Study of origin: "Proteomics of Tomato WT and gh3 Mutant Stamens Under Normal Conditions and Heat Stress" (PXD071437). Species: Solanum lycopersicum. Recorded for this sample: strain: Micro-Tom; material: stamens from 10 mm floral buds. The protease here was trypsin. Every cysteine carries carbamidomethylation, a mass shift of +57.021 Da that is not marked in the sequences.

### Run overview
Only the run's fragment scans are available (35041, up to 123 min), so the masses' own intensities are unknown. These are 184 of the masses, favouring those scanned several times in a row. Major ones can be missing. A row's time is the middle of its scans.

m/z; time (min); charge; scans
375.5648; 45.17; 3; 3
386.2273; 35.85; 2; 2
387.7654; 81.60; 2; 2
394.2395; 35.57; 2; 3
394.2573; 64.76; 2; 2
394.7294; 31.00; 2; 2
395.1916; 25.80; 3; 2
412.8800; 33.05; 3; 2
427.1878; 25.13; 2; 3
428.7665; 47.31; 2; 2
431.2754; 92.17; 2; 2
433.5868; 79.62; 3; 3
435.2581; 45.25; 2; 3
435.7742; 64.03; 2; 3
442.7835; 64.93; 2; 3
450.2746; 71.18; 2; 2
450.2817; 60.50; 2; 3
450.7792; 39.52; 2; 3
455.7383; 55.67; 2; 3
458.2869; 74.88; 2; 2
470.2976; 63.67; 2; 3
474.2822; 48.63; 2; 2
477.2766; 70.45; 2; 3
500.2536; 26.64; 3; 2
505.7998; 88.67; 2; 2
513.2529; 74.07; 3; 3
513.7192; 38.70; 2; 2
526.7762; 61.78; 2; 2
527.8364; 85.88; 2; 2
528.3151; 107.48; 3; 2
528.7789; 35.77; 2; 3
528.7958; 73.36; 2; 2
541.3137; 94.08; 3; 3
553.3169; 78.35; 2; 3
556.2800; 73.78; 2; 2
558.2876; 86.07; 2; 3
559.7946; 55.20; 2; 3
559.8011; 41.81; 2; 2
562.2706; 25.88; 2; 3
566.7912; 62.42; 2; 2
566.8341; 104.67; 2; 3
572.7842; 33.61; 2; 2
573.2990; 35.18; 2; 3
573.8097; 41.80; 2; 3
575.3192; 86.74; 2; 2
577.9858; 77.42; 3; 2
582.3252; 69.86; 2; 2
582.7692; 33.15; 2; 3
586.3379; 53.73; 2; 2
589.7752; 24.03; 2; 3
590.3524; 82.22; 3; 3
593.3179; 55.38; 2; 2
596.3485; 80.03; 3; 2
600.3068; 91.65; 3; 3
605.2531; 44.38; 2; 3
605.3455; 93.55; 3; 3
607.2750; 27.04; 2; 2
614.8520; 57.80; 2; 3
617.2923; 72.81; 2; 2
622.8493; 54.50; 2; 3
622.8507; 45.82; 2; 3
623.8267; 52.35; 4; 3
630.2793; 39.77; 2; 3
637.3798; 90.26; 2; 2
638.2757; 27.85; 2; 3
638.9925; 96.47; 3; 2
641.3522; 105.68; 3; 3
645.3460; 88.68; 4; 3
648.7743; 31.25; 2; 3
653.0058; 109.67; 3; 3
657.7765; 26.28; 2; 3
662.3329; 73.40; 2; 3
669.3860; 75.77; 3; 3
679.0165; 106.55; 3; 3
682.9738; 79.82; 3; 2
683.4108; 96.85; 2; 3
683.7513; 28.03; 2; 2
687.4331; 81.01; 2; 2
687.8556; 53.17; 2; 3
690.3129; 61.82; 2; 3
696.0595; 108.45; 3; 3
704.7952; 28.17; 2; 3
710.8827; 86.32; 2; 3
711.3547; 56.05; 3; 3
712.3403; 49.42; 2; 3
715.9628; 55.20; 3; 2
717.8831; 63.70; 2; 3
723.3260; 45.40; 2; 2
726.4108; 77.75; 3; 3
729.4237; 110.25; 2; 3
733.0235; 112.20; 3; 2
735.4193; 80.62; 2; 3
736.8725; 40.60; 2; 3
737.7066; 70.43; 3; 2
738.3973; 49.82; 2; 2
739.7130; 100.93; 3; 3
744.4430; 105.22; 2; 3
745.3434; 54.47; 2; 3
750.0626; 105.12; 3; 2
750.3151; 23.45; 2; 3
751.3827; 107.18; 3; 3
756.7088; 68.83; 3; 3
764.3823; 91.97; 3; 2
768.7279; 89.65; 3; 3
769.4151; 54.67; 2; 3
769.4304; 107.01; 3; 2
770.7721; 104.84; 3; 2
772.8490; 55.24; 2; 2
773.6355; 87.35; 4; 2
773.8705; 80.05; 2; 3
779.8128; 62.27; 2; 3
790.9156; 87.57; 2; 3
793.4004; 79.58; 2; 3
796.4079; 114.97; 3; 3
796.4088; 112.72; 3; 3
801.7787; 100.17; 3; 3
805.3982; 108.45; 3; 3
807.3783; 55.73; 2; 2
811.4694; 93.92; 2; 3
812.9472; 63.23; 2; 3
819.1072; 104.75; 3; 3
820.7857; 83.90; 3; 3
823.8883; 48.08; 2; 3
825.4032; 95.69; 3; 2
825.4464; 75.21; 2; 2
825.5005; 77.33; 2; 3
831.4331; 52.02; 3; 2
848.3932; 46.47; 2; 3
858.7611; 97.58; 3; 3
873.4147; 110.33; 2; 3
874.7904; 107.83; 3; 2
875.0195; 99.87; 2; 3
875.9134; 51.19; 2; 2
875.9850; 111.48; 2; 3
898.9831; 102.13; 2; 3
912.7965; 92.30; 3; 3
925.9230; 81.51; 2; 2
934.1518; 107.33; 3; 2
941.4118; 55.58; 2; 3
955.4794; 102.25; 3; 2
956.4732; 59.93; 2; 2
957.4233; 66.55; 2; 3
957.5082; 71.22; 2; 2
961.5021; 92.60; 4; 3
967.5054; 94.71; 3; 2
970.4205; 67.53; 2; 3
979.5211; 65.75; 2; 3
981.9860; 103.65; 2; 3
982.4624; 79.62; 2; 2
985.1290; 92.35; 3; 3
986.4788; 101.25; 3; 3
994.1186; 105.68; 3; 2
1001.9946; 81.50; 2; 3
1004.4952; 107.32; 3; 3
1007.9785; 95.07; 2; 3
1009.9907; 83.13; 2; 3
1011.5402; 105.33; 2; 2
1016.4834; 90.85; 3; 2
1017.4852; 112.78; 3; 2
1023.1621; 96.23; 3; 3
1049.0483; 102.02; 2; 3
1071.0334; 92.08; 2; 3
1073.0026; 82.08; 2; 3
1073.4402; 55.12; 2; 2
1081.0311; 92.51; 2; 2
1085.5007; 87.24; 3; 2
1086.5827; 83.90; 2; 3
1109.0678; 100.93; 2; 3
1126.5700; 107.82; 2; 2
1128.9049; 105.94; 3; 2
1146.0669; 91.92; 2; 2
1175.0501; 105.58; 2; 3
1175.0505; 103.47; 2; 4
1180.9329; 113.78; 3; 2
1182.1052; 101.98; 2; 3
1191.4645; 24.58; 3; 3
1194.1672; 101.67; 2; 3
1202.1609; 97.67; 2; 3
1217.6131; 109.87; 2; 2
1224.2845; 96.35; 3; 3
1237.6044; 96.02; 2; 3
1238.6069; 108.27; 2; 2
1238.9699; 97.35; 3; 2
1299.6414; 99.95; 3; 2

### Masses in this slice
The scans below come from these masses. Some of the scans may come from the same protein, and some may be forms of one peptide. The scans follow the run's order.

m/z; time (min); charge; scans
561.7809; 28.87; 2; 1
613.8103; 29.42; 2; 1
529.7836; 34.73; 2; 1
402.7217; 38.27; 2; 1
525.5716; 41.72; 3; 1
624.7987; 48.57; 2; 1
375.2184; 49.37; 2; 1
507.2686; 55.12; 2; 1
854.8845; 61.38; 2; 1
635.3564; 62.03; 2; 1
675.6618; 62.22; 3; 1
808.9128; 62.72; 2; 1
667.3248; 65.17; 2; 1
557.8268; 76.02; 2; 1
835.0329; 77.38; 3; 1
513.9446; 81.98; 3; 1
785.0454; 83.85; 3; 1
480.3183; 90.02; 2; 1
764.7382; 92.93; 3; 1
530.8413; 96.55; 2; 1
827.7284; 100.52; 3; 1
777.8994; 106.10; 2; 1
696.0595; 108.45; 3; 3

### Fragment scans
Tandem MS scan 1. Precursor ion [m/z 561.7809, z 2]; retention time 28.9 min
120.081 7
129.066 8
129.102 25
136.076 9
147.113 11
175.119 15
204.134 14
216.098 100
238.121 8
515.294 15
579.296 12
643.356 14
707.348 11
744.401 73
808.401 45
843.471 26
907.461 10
Ions assigned: 175.119 (y(1)) | 216.098 (b(2)) | 515.294 (y(5)-64) | 579.296 (y(5)) | 643.356 (y(6)-64) | 707.348 (y(6)) | 744.401 (y(7)-64) | 808.401 (y(7)) | 843.471 (y(8)-64) | 907.461 (y(8))
Putative peptide: TNVTQSM(ox)LGR
Match confidence: confident, 99%
Close rivals: none
Protein: SAC domain-containing protein (LOC101251565, A0A3Q7E6U9)

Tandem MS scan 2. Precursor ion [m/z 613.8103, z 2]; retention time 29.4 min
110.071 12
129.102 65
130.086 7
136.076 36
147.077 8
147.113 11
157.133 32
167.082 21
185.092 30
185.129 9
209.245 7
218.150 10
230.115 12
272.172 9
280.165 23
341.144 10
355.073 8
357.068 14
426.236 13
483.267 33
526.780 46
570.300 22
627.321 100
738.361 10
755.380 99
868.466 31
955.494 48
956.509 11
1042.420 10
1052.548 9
Ions assigned: 147.077 (a(2)) | 167.082 (internal SP-18) | 185.092 (internal SP) | 341.144 (b(4)-18) | 426.236 (internal PSIQ) | 483.267 (y(5)) | 526.780 (y(11)(2+)) | 570.300 (y(6)) | 627.321 (y(7)) | 755.380 (y(8)) | 868.466 (y(9)) | 955.494 (y(10)) | 1052.548 (y(11))
Putative peptide: SSPSIQGSPGPGR
Match confidence: confident, 99%
Close rivals: none
Protein: RRM domain-containing protein (A0A3Q7HA91)

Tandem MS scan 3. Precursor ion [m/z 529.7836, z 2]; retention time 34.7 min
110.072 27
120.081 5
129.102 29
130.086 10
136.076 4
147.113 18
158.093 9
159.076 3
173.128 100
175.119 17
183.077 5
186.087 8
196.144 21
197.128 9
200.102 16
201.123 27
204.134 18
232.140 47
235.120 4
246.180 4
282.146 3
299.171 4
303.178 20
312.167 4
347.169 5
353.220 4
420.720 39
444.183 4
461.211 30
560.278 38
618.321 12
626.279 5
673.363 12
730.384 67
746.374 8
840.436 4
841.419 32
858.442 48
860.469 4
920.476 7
Ions assigned: 158.093 (y(1)-17) | 173.128 (a(2)) | 175.119 (y(1)) | 186.087 (internal QG) | 201.123 (b(2)) | 232.140 (y(2)) | 299.171 (internal QGI) | 347.169 (y(3)) | 420.720 (y(8)-18(2+)) | 444.183 (y(4)-17) | 461.211 (y(4)) | 560.278 (y(5)) | 673.363 (y(6)) | 730.384 (y(7)) | 840.436 (y(8)-18) | 841.419 (y(8)-17) | 858.442 (y(8))
Putative peptide: TVQGIVNDGR
Match confidence: confident, 99%
Close rivals: none
Protein: SAC domain-containing protein (LOC101251565, A0A3Q7E6U9)

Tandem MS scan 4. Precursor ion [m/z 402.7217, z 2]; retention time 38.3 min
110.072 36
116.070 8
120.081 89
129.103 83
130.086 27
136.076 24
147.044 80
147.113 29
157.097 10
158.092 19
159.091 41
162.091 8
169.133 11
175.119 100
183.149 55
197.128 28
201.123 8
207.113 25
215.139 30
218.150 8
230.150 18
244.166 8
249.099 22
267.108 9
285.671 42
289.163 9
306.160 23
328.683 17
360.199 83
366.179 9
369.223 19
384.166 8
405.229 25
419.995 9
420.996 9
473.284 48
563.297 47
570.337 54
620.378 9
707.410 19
Ions assigned: 120.081 (immonium F) | 158.092 (y(1)-17) | 175.119 (y(1)) | 207.113 (a(2)) | 285.671 (y(6)(2+)) | 289.163 (y(3)) | 360.199 (y(4)) | 473.284 (y(5)) | 570.337 (y(6))
Putative peptide: FSPIAGGR
Match confidence: fairly confident, 85%
Close rivals: none
Protein: RRM domain-containing protein (A0A3Q7HA91)

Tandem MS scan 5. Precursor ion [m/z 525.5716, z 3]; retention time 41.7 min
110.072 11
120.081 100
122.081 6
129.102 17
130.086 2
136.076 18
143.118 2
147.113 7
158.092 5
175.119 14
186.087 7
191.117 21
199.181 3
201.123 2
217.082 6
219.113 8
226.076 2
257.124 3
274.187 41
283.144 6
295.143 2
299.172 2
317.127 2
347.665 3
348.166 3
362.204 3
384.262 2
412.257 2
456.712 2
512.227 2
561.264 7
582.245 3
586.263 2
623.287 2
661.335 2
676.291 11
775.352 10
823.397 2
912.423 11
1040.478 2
Ions assigned: 110.072 (immonium H) | 120.081 (immonium F) | 158.092 (y(1)-17) | 175.119 (y(1)) | 186.087 (internal AN) | 191.117 (a(2)) | 219.113 (b(2)) | 257.124 (internal ANA) | 274.187 (y(2)) | 317.127 (internal NAM) | 456.712 (y(8)(2+)) | 512.227 (y(9)-17(2+)) | 561.264 (y(5)) | 586.263 (y(10)(2+)) | 676.291 (y(6)) | 775.352 (y(7)) | 912.423 (y(8)) | 1040.478 (y(9))
Putative peptide: FANAMQHVDGDDVR
Match confidence: confident, 99%
Close rivals: none
Protein: SAC domain-containing protein (LOC101251565, A0A3Q7E6U9)

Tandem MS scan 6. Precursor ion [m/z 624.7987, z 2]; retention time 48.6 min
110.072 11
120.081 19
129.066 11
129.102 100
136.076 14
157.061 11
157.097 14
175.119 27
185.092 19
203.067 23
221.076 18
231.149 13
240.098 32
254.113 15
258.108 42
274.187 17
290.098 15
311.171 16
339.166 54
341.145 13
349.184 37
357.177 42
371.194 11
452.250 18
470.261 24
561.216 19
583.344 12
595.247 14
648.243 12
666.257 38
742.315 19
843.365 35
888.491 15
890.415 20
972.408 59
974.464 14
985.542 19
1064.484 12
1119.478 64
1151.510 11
Ions assigned: nothing assigned
Putative peptide: no confident match

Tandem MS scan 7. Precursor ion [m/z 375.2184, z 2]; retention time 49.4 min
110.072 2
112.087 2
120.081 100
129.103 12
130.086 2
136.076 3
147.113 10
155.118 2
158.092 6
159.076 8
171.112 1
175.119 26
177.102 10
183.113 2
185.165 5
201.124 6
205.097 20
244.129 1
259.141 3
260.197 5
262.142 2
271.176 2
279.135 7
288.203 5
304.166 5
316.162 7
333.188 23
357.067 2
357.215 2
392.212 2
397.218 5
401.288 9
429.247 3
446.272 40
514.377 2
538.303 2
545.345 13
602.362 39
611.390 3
Ions assigned: 112.087 (immonium R-17) | 120.081 (immonium F) | 158.092 (y(1)-17) | 159.076 (internal GT) | 171.112 (internal LG) | 175.119 (y(1)) | 177.102 (a(2)) | 205.097 (b(2)) | 259.141 (y(2)-17) | 304.166 (b(3)) | 316.162 (y(3)-17) | 333.188 (y(3)) | 429.247 (y(4)-17) | 446.272 (y(4)) | 545.345 (y(5)) | 602.362 (y(6))
Putative peptide: FGVLGTR
Match confidence: confident, 99%
Close rivals: none
Protein: Uncharacterized protein (A0A3Q7HLL0)

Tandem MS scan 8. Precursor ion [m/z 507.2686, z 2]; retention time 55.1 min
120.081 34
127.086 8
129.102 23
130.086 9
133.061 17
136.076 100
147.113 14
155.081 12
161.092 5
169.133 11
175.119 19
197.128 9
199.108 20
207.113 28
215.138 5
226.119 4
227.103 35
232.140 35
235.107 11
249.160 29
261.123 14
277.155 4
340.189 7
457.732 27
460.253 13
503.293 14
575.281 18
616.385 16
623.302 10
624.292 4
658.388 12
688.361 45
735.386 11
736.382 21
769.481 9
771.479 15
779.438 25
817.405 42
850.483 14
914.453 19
Ions assigned: 169.133 (a(2)) | 175.119 (y(1)) | 197.128 (b(2)) | 232.140 (y(2)) | 340.189 (internal PEL) | 457.732 (y(8)(2+)) | 460.253 (y(4)) | 575.281 (y(5)) | 688.361 (y(6)) | 817.405 (y(7)) | 914.453 (y(8))
Putative peptide: VPELDLDGR
Match confidence: confident, 99%
Close rivals: none
Protein: Ferredoxin thioredoxin reductase alpha chain domain-containing protein (LOC101251324, A0A3Q7EIP7)

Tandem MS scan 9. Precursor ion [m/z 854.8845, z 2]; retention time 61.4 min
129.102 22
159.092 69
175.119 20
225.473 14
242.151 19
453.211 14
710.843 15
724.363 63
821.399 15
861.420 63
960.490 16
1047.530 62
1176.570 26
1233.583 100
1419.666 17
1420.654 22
Ions assigned: 159.092 (immonium W) | 175.119 (y(1)) | 453.211 (y(3)) | 724.363 (y(6)) | 861.420 (y(7)) | 960.490 (y(8)) | 1047.530 (y(9)) | 1176.570 (y(10)) | 1233.583 (y(11)) | 1419.666 (y(12))
Putative peptide: SAMWGESVHGLTYDR
Match confidence: fairly confident, 90%
Close rivals: none
Protein: UBC core domain-containing protein (A0A3Q7GMJ7)

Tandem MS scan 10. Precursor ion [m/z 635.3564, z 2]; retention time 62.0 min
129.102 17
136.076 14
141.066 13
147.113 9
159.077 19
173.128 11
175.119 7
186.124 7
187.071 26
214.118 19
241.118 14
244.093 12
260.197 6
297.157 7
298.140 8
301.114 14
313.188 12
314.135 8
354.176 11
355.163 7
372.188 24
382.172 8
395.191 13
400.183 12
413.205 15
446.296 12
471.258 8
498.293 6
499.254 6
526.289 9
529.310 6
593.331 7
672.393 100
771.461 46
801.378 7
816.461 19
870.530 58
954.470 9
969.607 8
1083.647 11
Ions assigned: nothing assigned
Putative peptide: no confident match

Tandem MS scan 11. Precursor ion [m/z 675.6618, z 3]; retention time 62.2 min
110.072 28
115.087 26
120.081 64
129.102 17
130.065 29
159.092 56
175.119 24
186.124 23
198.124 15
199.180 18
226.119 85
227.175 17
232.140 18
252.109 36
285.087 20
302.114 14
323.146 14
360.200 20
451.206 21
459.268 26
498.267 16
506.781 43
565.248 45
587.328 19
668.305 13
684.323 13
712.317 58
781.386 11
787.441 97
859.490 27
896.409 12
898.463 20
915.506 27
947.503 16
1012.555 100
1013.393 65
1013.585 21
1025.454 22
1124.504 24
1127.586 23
Ions assigned: 110.072 (immonium H) | 120.081 (immonium F) | 159.092 (immonium W) | 175.119 (y(1)) | 198.124 (internal PQ-28) | 226.119 (internal PQ) | 232.140 (y(2)) | 252.109 (b(2)) | 302.114 (internal WD) | 323.146 (b(3)) | 360.200 (y(3)) | 451.206 (b(4)) | 459.268 (y(4)) | 498.267 (y(9)-17(2+)) | 506.781 (y(9)(2+)) | 565.248 (b(5)) | 587.328 (y(5)) | 684.323 (a(6)) | 712.317 (b(6)) | 787.441 (y(7)) | 915.506 (y(8)) | 1012.555 (y(9)) | 1127.586 (y(10))
Putative peptide: HNAQNFWDPQISQVQGR
Match confidence: confident, 99%
Close rivals: none
Protein: Uncharacterized protein (LOC101264816, A0A3Q7G3A9)

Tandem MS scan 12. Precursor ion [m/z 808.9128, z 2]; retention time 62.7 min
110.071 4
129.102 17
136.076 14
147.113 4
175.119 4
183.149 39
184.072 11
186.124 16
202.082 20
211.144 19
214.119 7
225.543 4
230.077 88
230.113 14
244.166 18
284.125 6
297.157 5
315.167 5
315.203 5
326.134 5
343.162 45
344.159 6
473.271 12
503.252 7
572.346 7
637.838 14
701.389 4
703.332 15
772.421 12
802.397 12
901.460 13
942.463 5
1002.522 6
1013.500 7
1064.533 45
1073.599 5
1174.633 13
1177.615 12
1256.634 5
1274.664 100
Ions assigned: 129.102 (y(1)-18) | 136.076 (immonium Y) | 147.113 (y(1)) | 183.149 (internal IP-28) | 202.082 (a(2)) | 211.144 (internal IP) | 230.077 (b(2)) | 230.113 (internal GTA) | 244.166 (y(2)) | 315.167 (a(3)) | 315.203 (y(3)) | 326.134 (b(3)-17) | 343.162 (b(3)) | 473.271 (y(5)) | 503.252 (internal PIYE) | 572.346 (y(6)) | 637.838 (y(12)(2+)) | 701.389 (y(7)) | 703.332 (internal PIYEAE) | 772.421 (y(8)) | 901.460 (y(9)) | 1064.533 (y(10)) | 1177.615 (y(11)) | 1274.664 (y(12))
Putative peptide: NDIPIYEAEVGTAPK
Match confidence: confident, 99%
Close rivals: none
Protein: Trafficking protein particle complex subunit 2 (A0A3Q7GZS6)

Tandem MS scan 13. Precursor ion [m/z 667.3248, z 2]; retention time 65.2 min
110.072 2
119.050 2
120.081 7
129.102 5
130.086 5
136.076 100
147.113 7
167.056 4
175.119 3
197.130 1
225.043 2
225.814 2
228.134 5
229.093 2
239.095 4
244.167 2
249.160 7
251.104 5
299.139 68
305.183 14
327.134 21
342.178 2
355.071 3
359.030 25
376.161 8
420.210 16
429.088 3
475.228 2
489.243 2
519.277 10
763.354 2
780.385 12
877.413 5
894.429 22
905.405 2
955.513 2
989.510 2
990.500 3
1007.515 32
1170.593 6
Ions assigned: 120.081 (immonium F) | 129.102 (y(1)-18) | 130.086 (y(1)-17) | 136.076 (immonium Y) | 147.113 (y(1)) | 228.134 (internal LN) | 229.093 (internal NN) | 299.139 (a(2)) | 305.183 (y(3)) | 327.134 (b(2)) | 342.178 (internal LNN) | 376.161 (internal NNF) | 420.210 (y(4)) | 475.228 (internal NNFV) | 489.243 (internal LNNF) | 519.277 (y(5)) | 763.354 (y(7)-17) | 780.385 (y(7)) | 877.413 (y(8)-17) | 894.429 (y(8)) | 989.510 (y(9)-18) | 990.500 (y(9)-17) | 1007.515 (y(9)) | 1170.593 (y(10))
Putative peptide: YYLNNFVDGTK
Match confidence: confident, 99%
Close rivals: none
Protein: SAC domain-containing protein (LOC101251565, A0A3Q7E6U9)

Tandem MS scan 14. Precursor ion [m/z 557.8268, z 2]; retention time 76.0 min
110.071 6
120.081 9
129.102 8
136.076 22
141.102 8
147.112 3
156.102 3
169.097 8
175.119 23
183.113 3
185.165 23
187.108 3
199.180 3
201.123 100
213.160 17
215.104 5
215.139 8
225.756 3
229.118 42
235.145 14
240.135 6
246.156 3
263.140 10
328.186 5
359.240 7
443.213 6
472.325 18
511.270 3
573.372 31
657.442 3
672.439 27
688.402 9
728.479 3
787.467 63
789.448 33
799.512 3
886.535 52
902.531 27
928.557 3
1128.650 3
Ions assigned: 175.119 (y(1)) | 185.165 (internal IV-28) | 187.108 (internal VD-28) | 201.123 (a(2)) | 213.160 (internal IV) | 215.104 (internal VD) | 215.139 (internal TL) | 229.118 (b(2)) | 246.156 (y(2)) | 328.186 (b(3)) | 359.240 (y(3)) | 443.213 (b(4)) | 472.325 (y(4)) | 573.372 (y(5)) | 672.439 (y(6)) | 787.467 (y(7)) | 886.535 (y(8))
Putative peptide: DIVDVTLIAR
Match confidence: confident, 99%
Close rivals: none
Protein: SAC domain-containing protein (LOC101251565, A0A3Q7E6U9)
Further peaks fit a co-eluting peptide: VYIPAAEEAAVAALKR, 3+, precursor 557.99. Ions: 263.140 (b(2)) | 657.442 (y(6)) | 728.479 (y(7)) | 799.512 (y(8)) | 928.557 (y(9))

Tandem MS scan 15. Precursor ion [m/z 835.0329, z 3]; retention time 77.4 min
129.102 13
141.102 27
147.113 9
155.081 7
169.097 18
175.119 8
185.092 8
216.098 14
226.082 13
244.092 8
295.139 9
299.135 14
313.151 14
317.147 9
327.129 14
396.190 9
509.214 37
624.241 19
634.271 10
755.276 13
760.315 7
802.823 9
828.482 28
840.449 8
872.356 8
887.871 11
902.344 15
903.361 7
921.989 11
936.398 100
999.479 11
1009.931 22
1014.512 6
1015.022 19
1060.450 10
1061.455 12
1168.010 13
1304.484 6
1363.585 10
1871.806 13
Ions assigned: nothing assigned
Putative peptide: no reliable match

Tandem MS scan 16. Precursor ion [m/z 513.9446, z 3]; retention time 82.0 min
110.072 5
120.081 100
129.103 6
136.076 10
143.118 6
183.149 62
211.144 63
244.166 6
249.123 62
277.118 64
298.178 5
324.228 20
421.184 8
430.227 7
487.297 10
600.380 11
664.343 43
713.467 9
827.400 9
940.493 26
Ions assigned: 110.072 (immonium H) | 120.081 (immonium F) | 129.103 (y(1)-18) | 136.076 (immonium Y) | 183.149 (internal IP-28) | 211.144 (internal IP) | 244.166 (y(2)) | 249.123 (a(2)) | 277.118 (b(2)) | 298.178 (y(3)-17) | 324.228 (internal IPI) | 421.184 (internal PHDA) | 430.227 (y(4)) | 664.343 (y(6)) | 827.400 (y(7)) | 940.493 (y(8))
Putative peptide: FEIPILYPHDAPK
Match confidence: confident, 99%
Close rivals: none
Protein: UBC core domain-containing protein (A0A3Q7GMJ7)

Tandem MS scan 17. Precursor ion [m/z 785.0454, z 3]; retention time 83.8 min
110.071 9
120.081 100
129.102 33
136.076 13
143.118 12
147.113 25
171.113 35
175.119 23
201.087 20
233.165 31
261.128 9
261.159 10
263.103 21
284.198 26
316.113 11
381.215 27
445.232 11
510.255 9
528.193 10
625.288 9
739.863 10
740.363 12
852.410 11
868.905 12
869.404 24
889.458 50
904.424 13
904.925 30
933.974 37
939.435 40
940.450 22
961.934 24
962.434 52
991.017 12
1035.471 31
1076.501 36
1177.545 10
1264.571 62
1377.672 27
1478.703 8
Ions assigned: 110.071 (immonium H) | 120.081 (immonium F) | 129.102 (y(1)-18) | 143.118 (a(2)) | 147.113 (y(1)) | 171.113 (b(2)) | 201.087 (internal AE) | 233.165 (internal IF-28) | 261.159 (internal IF) | 263.103 (internal FD) | 284.198 (b(3)) | 316.113 (internal DAE) | 381.215 (y(3)) | 510.255 (y(4)) | 625.288 (y(5)) | 739.863 (y(13)(2+)) | 740.363 (y(13)(2+) isotope) | 852.410 (y(7)) | 868.905 (y(15)(2+)) | 869.404 (y(15)(2+) isotope) | 904.424 (y(16)(2+)) | 939.435 (y(8)) | 961.934 (y(17)(2+)) | 962.434 (y(17)(2+) isotope) | 1035.471 (y(18)(2+)) | 1076.501 (y(9)) | 1177.545 (y(10)) | 1264.571 (y(11)) | 1377.672 (y(12)) | 1478.703 (y(13))
Putative peptide: LGIFDAEETISTHSNLDESFK
Match confidence: confident, 99%
Close rivals: none
Protein: SAC domain-containing protein (LOC101251565, A0A3Q7E6U9)

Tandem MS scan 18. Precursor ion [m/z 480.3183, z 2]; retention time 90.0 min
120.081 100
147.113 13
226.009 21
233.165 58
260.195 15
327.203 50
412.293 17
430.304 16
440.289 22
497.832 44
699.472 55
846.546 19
Ions assigned: 120.081 (immonium F) | 147.113 (y(1)) | 233.165 (a(2)) | 260.195 (y(2)) | 327.203 (internal GVIG) | 412.293 (y(4)-18) | 430.304 (y(4)) | 699.472 (y(7)) | 846.546 (y(8))
Putative peptide: IFGVIGILK
Match confidence: fairly confident, 95%
Close rivals: none
Protein: SAC domain-containing protein (LOC101251565, A0A3Q7E6U9)

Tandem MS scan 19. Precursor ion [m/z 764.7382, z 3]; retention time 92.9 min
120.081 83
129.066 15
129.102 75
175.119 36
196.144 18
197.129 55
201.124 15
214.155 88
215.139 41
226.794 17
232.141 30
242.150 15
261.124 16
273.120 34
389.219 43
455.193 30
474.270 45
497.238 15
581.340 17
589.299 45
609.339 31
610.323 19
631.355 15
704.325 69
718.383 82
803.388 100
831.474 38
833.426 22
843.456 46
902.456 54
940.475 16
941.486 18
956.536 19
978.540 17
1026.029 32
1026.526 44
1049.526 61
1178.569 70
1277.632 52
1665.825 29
Ions assigned: 120.081 (immonium F) | 175.119 (y(1)) | 201.124 (internal IS) | 214.155 (a(2)) | 232.141 (y(2)) | 242.150 (b(2)) | 261.124 (internal PY) | 273.120 (internal SAN) | 389.219 (internal PYK) | 474.270 (y(4)) | 497.238 (b(5)-17) | 589.299 (y(5)) | 609.339 (b(6)-18) | 610.323 (b(6)-17) | 704.325 (y(6)) | 803.388 (y(7)) | 833.426 (y(14)(2+)) | 843.456 (b(15)-18(2+)) | 902.456 (y(8)) | 1026.029 (y(18)(2+)) | 1026.526 (y(18)(2+) isotope) | 1049.526 (y(9)) | 1178.569 (y(10)) | 1277.632 (y(11)) | 1665.825 (y(14))
Putative peptide: QISANLPYKVEFVVDDLEGR
Match confidence: fairly confident, 90%
Close rivals: none
Protein: Ferredoxin thioredoxin reductase alpha chain domain-containing protein (LOC101251324, A0A3Q7EIP7)

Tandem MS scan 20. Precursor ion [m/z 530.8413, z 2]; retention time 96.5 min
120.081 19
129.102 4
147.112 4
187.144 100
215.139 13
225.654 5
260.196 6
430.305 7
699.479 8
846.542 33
Relative to scan 18, this peptide measures about 101.05 Da heavier. The peaks in common include that scan's y(1), y(2), y(4), y(7) and y(8).
Ions assigned: 120.081 (immonium F) | 129.102 (y(1)-18) | 147.112 (y(1)) | 187.144 (a(2)) | 215.139 (b(2)) | 260.196 (y(2)) | 430.305 (y(4)) | 699.479 (y(7)) | 846.542 (y(8))
Putative peptide: TIFGVIGILK
Match confidence: confident, 99%
Close rivals: none
Protein: SAC domain-containing protein (LOC101251565, A0A3Q7E6U9)

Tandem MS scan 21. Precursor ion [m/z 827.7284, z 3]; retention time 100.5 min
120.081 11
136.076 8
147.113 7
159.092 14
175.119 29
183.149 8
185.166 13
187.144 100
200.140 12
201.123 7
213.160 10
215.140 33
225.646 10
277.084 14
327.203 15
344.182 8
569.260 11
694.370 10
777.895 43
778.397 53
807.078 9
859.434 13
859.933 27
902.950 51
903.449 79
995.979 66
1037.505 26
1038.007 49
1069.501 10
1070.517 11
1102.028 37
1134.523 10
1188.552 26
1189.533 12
Ions assigned: 120.081 (immonium F) | 136.076 (immonium Y) | 159.092 (immonium W) | 175.119 (y(1)) | 187.144 (a(2)) | 215.140 (b(2)) | 277.084 (internal EM(ox)) | 344.182 (b(3)) | 777.895 (y(12)(2+)) | 778.397 (y(12)(2+) isotope) | 859.434 (y(13)(2+)) | 859.933 (y(13)(2+) isotope) | 902.950 (y(14)(2+)) | 903.449 (y(14)(2+) isotope) | 995.979 (y(15)(2+)) | 1037.505 (y(16)-64(2+)) | 1038.007 (y(16)-64(2+) isotope) | 1069.501 (y(16)(2+)) | 1188.552 (y(9))
Putative peptide: TLEM(ox)WSYPLRPYGFWTFDR
Match confidence: fairly confident, 90%
Close rivals: none
Protein: Uncharacterized protein (LOC101264816, A0A3Q7G3A9)

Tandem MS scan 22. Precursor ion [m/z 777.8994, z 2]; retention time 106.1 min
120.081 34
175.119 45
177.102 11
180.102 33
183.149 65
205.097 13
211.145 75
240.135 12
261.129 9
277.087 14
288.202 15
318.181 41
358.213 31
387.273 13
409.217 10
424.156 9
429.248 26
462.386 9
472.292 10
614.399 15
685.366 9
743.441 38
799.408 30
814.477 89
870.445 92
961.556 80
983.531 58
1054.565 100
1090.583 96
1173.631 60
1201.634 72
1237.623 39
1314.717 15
Ions assigned: 120.081 (immonium F) | 175.119 (y(1)) | 177.102 (a(2)) | 205.097 (b(2)) | 261.129 (internal IM(ox)) | 277.087 (internal M(ox)E) | 288.202 (y(2)) | 318.181 (b(3)) | 387.273 (y(3)) | 424.156 (internal M(ox)EF) | 614.399 (y(5)) | 743.441 (y(6)) | 814.477 (y(7)) | 1090.583 (y(9)) | 1173.631 (y(10)-64) | 1237.623 (y(10))
Putative peptide: GFIM(ox)EFAENLVLR
Match confidence: confident, 99%
Close rivals: none
Protein: Uncharacterized protein (LOC101264816, A0A3Q7G3A9)

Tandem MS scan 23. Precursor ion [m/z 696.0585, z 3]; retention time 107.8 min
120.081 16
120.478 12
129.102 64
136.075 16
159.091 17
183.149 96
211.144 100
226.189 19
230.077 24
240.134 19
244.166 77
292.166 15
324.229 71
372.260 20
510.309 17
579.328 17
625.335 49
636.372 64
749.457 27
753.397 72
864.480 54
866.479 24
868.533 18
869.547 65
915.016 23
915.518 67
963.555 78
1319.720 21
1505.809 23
Ions assigned: 129.102 (y(1)-18) | 136.075 (immonium Y) | 159.091 (immonium W) | 183.149 (internal IP-28) | 211.144 (internal IP) | 240.134 (b(3)-18) | 244.166 (y(2)) | 292.166 (internal YK) | 324.229 (internal IPL) | 372.260 (y(3)) | 510.309 (internal PLLW) | 625.335 (internal PLLWD) | 636.372 (y(5)) | 749.457 (y(6)) | 753.397 (y(12)(2+)) | 864.480 (y(7)) | 866.479 (y(14)(2+)) | 915.016 (y(15)(2+)) | 963.555 (y(8)) | 1319.720 (y(11)) | 1505.809 (y(12))
Putative peptide: GSIPLLWDQIVDLTYKPK
Match confidence: confident, 99%
Close rivals: none
Protein: SAC domain-containing protein (LOC101251565, A0A3Q7E6U9)

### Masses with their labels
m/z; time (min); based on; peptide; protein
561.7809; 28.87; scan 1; TNVTQSM(ox)LGR; SAC domain-containing protein (A0A3Q7E6U9)
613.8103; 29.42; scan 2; SSPSIQGSPGPGR; RRM domain-containing protein (A0A3Q7HA91)
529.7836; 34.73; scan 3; TVQGIVNDGR; SAC domain-containing protein (A0A3Q7E6U9)
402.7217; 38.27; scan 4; FSPIAGGR; RRM domain-containing protein (A0A3Q7HA91)
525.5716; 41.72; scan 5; FANAMQHVDGDDVR; SAC domain-containing protein (A0A3Q7E6U9)
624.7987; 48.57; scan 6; unknown; -
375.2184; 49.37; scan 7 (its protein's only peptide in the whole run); FGVLGTR; Uncharacterized protein (A0A3Q7HLL0) (rests on one peptide)
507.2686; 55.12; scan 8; VPELDLDGR; Ferredoxin thioredoxin reductase alpha chain domain-containing protein (A0A3Q7EIP7)
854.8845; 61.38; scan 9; SAMWGESVHGLTYDR; UBC core domain-containing protein (A0A3Q7GMJ7)
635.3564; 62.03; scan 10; unknown; -
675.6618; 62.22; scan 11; HNAQNFWDPQISQVQGR; Uncharacterized protein (A0A3Q7G3A9)
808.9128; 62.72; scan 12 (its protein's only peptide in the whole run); NDIPIYEAEVGTAPK; Trafficking protein particle complex subunit 2 (A0A3Q7GZS6) (rests on one peptide)
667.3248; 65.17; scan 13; YYLNNFVDGTK; SAC domain-containing protein (A0A3Q7E6U9)
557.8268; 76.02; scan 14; DIVDVTLIAR; SAC domain-containing protein (A0A3Q7E6U9)
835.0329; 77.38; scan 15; unknown; -
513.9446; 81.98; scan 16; FEIPILYPHDAPK; UBC core domain-containing protein (A0A3Q7GMJ7)
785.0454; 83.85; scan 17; LGIFDAEETISTHSNLDESFK; SAC domain-containing protein (A0A3Q7E6U9)
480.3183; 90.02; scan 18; IFGVIGILK; SAC domain-containing protein (A0A3Q7E6U9)
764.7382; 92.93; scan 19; QISANLPYKVEFVVDDLEGR; Ferredoxin thioredoxin reductase alpha chain domain-containing protein (A0A3Q7EIP7)
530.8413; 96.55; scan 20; TIFGVIGILK; SAC domain-containing protein (A0A3Q7E6U9)
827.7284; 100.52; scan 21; TLEM(ox)WSYPLRPYGFWTFDR; Uncharacterized protein (A0A3Q7G3A9)
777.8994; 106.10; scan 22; GFIM(ox)EFAENLVLR; Uncharacterized protein (A0A3Q7G3A9)
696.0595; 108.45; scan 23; GSIPLLWDQIVDLTYKPK; SAC domain-containing protein (A0A3Q7E6U9)

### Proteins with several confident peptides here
- Scans 1, 3, 5, 13, 14, 17, 18, 20 and 23: 9 peptides of SAC domain-containing protein (LOC101251565, A0A3Q7E6U9). These scans cover residues 65-74, 212-221, 266-283, 329-342, 404-413, 423-443, 474-483 and 489-499 of its 596 residues.
- Scans 2 and 4: 2 peptides of RRM domain-containing protein (A0A3Q7HA91). These scans cover residues 92-104 and 229-236 of its 311 residues.
- Scans 8 and 19: 2 peptides of Ferredoxin thioredoxin reductase alpha chain domain-containing protein (LOC101251324, A0A3Q7EIP7). These scans cover residues 110-118 and 133-152 of its 171 residues.
- Scans 9 and 16: 2 peptides of UBC core domain-containing protein (A0A3Q7GMJ7). These scans cover residues 81-93 and 167-181 of its 253 residues.
- Scans 11, 21 and 22: 3 peptides of Uncharacterized protein (LOC101264816, A0A3Q7G3A9). These scans cover residues 2-14 and 40-75 of its 87 residues.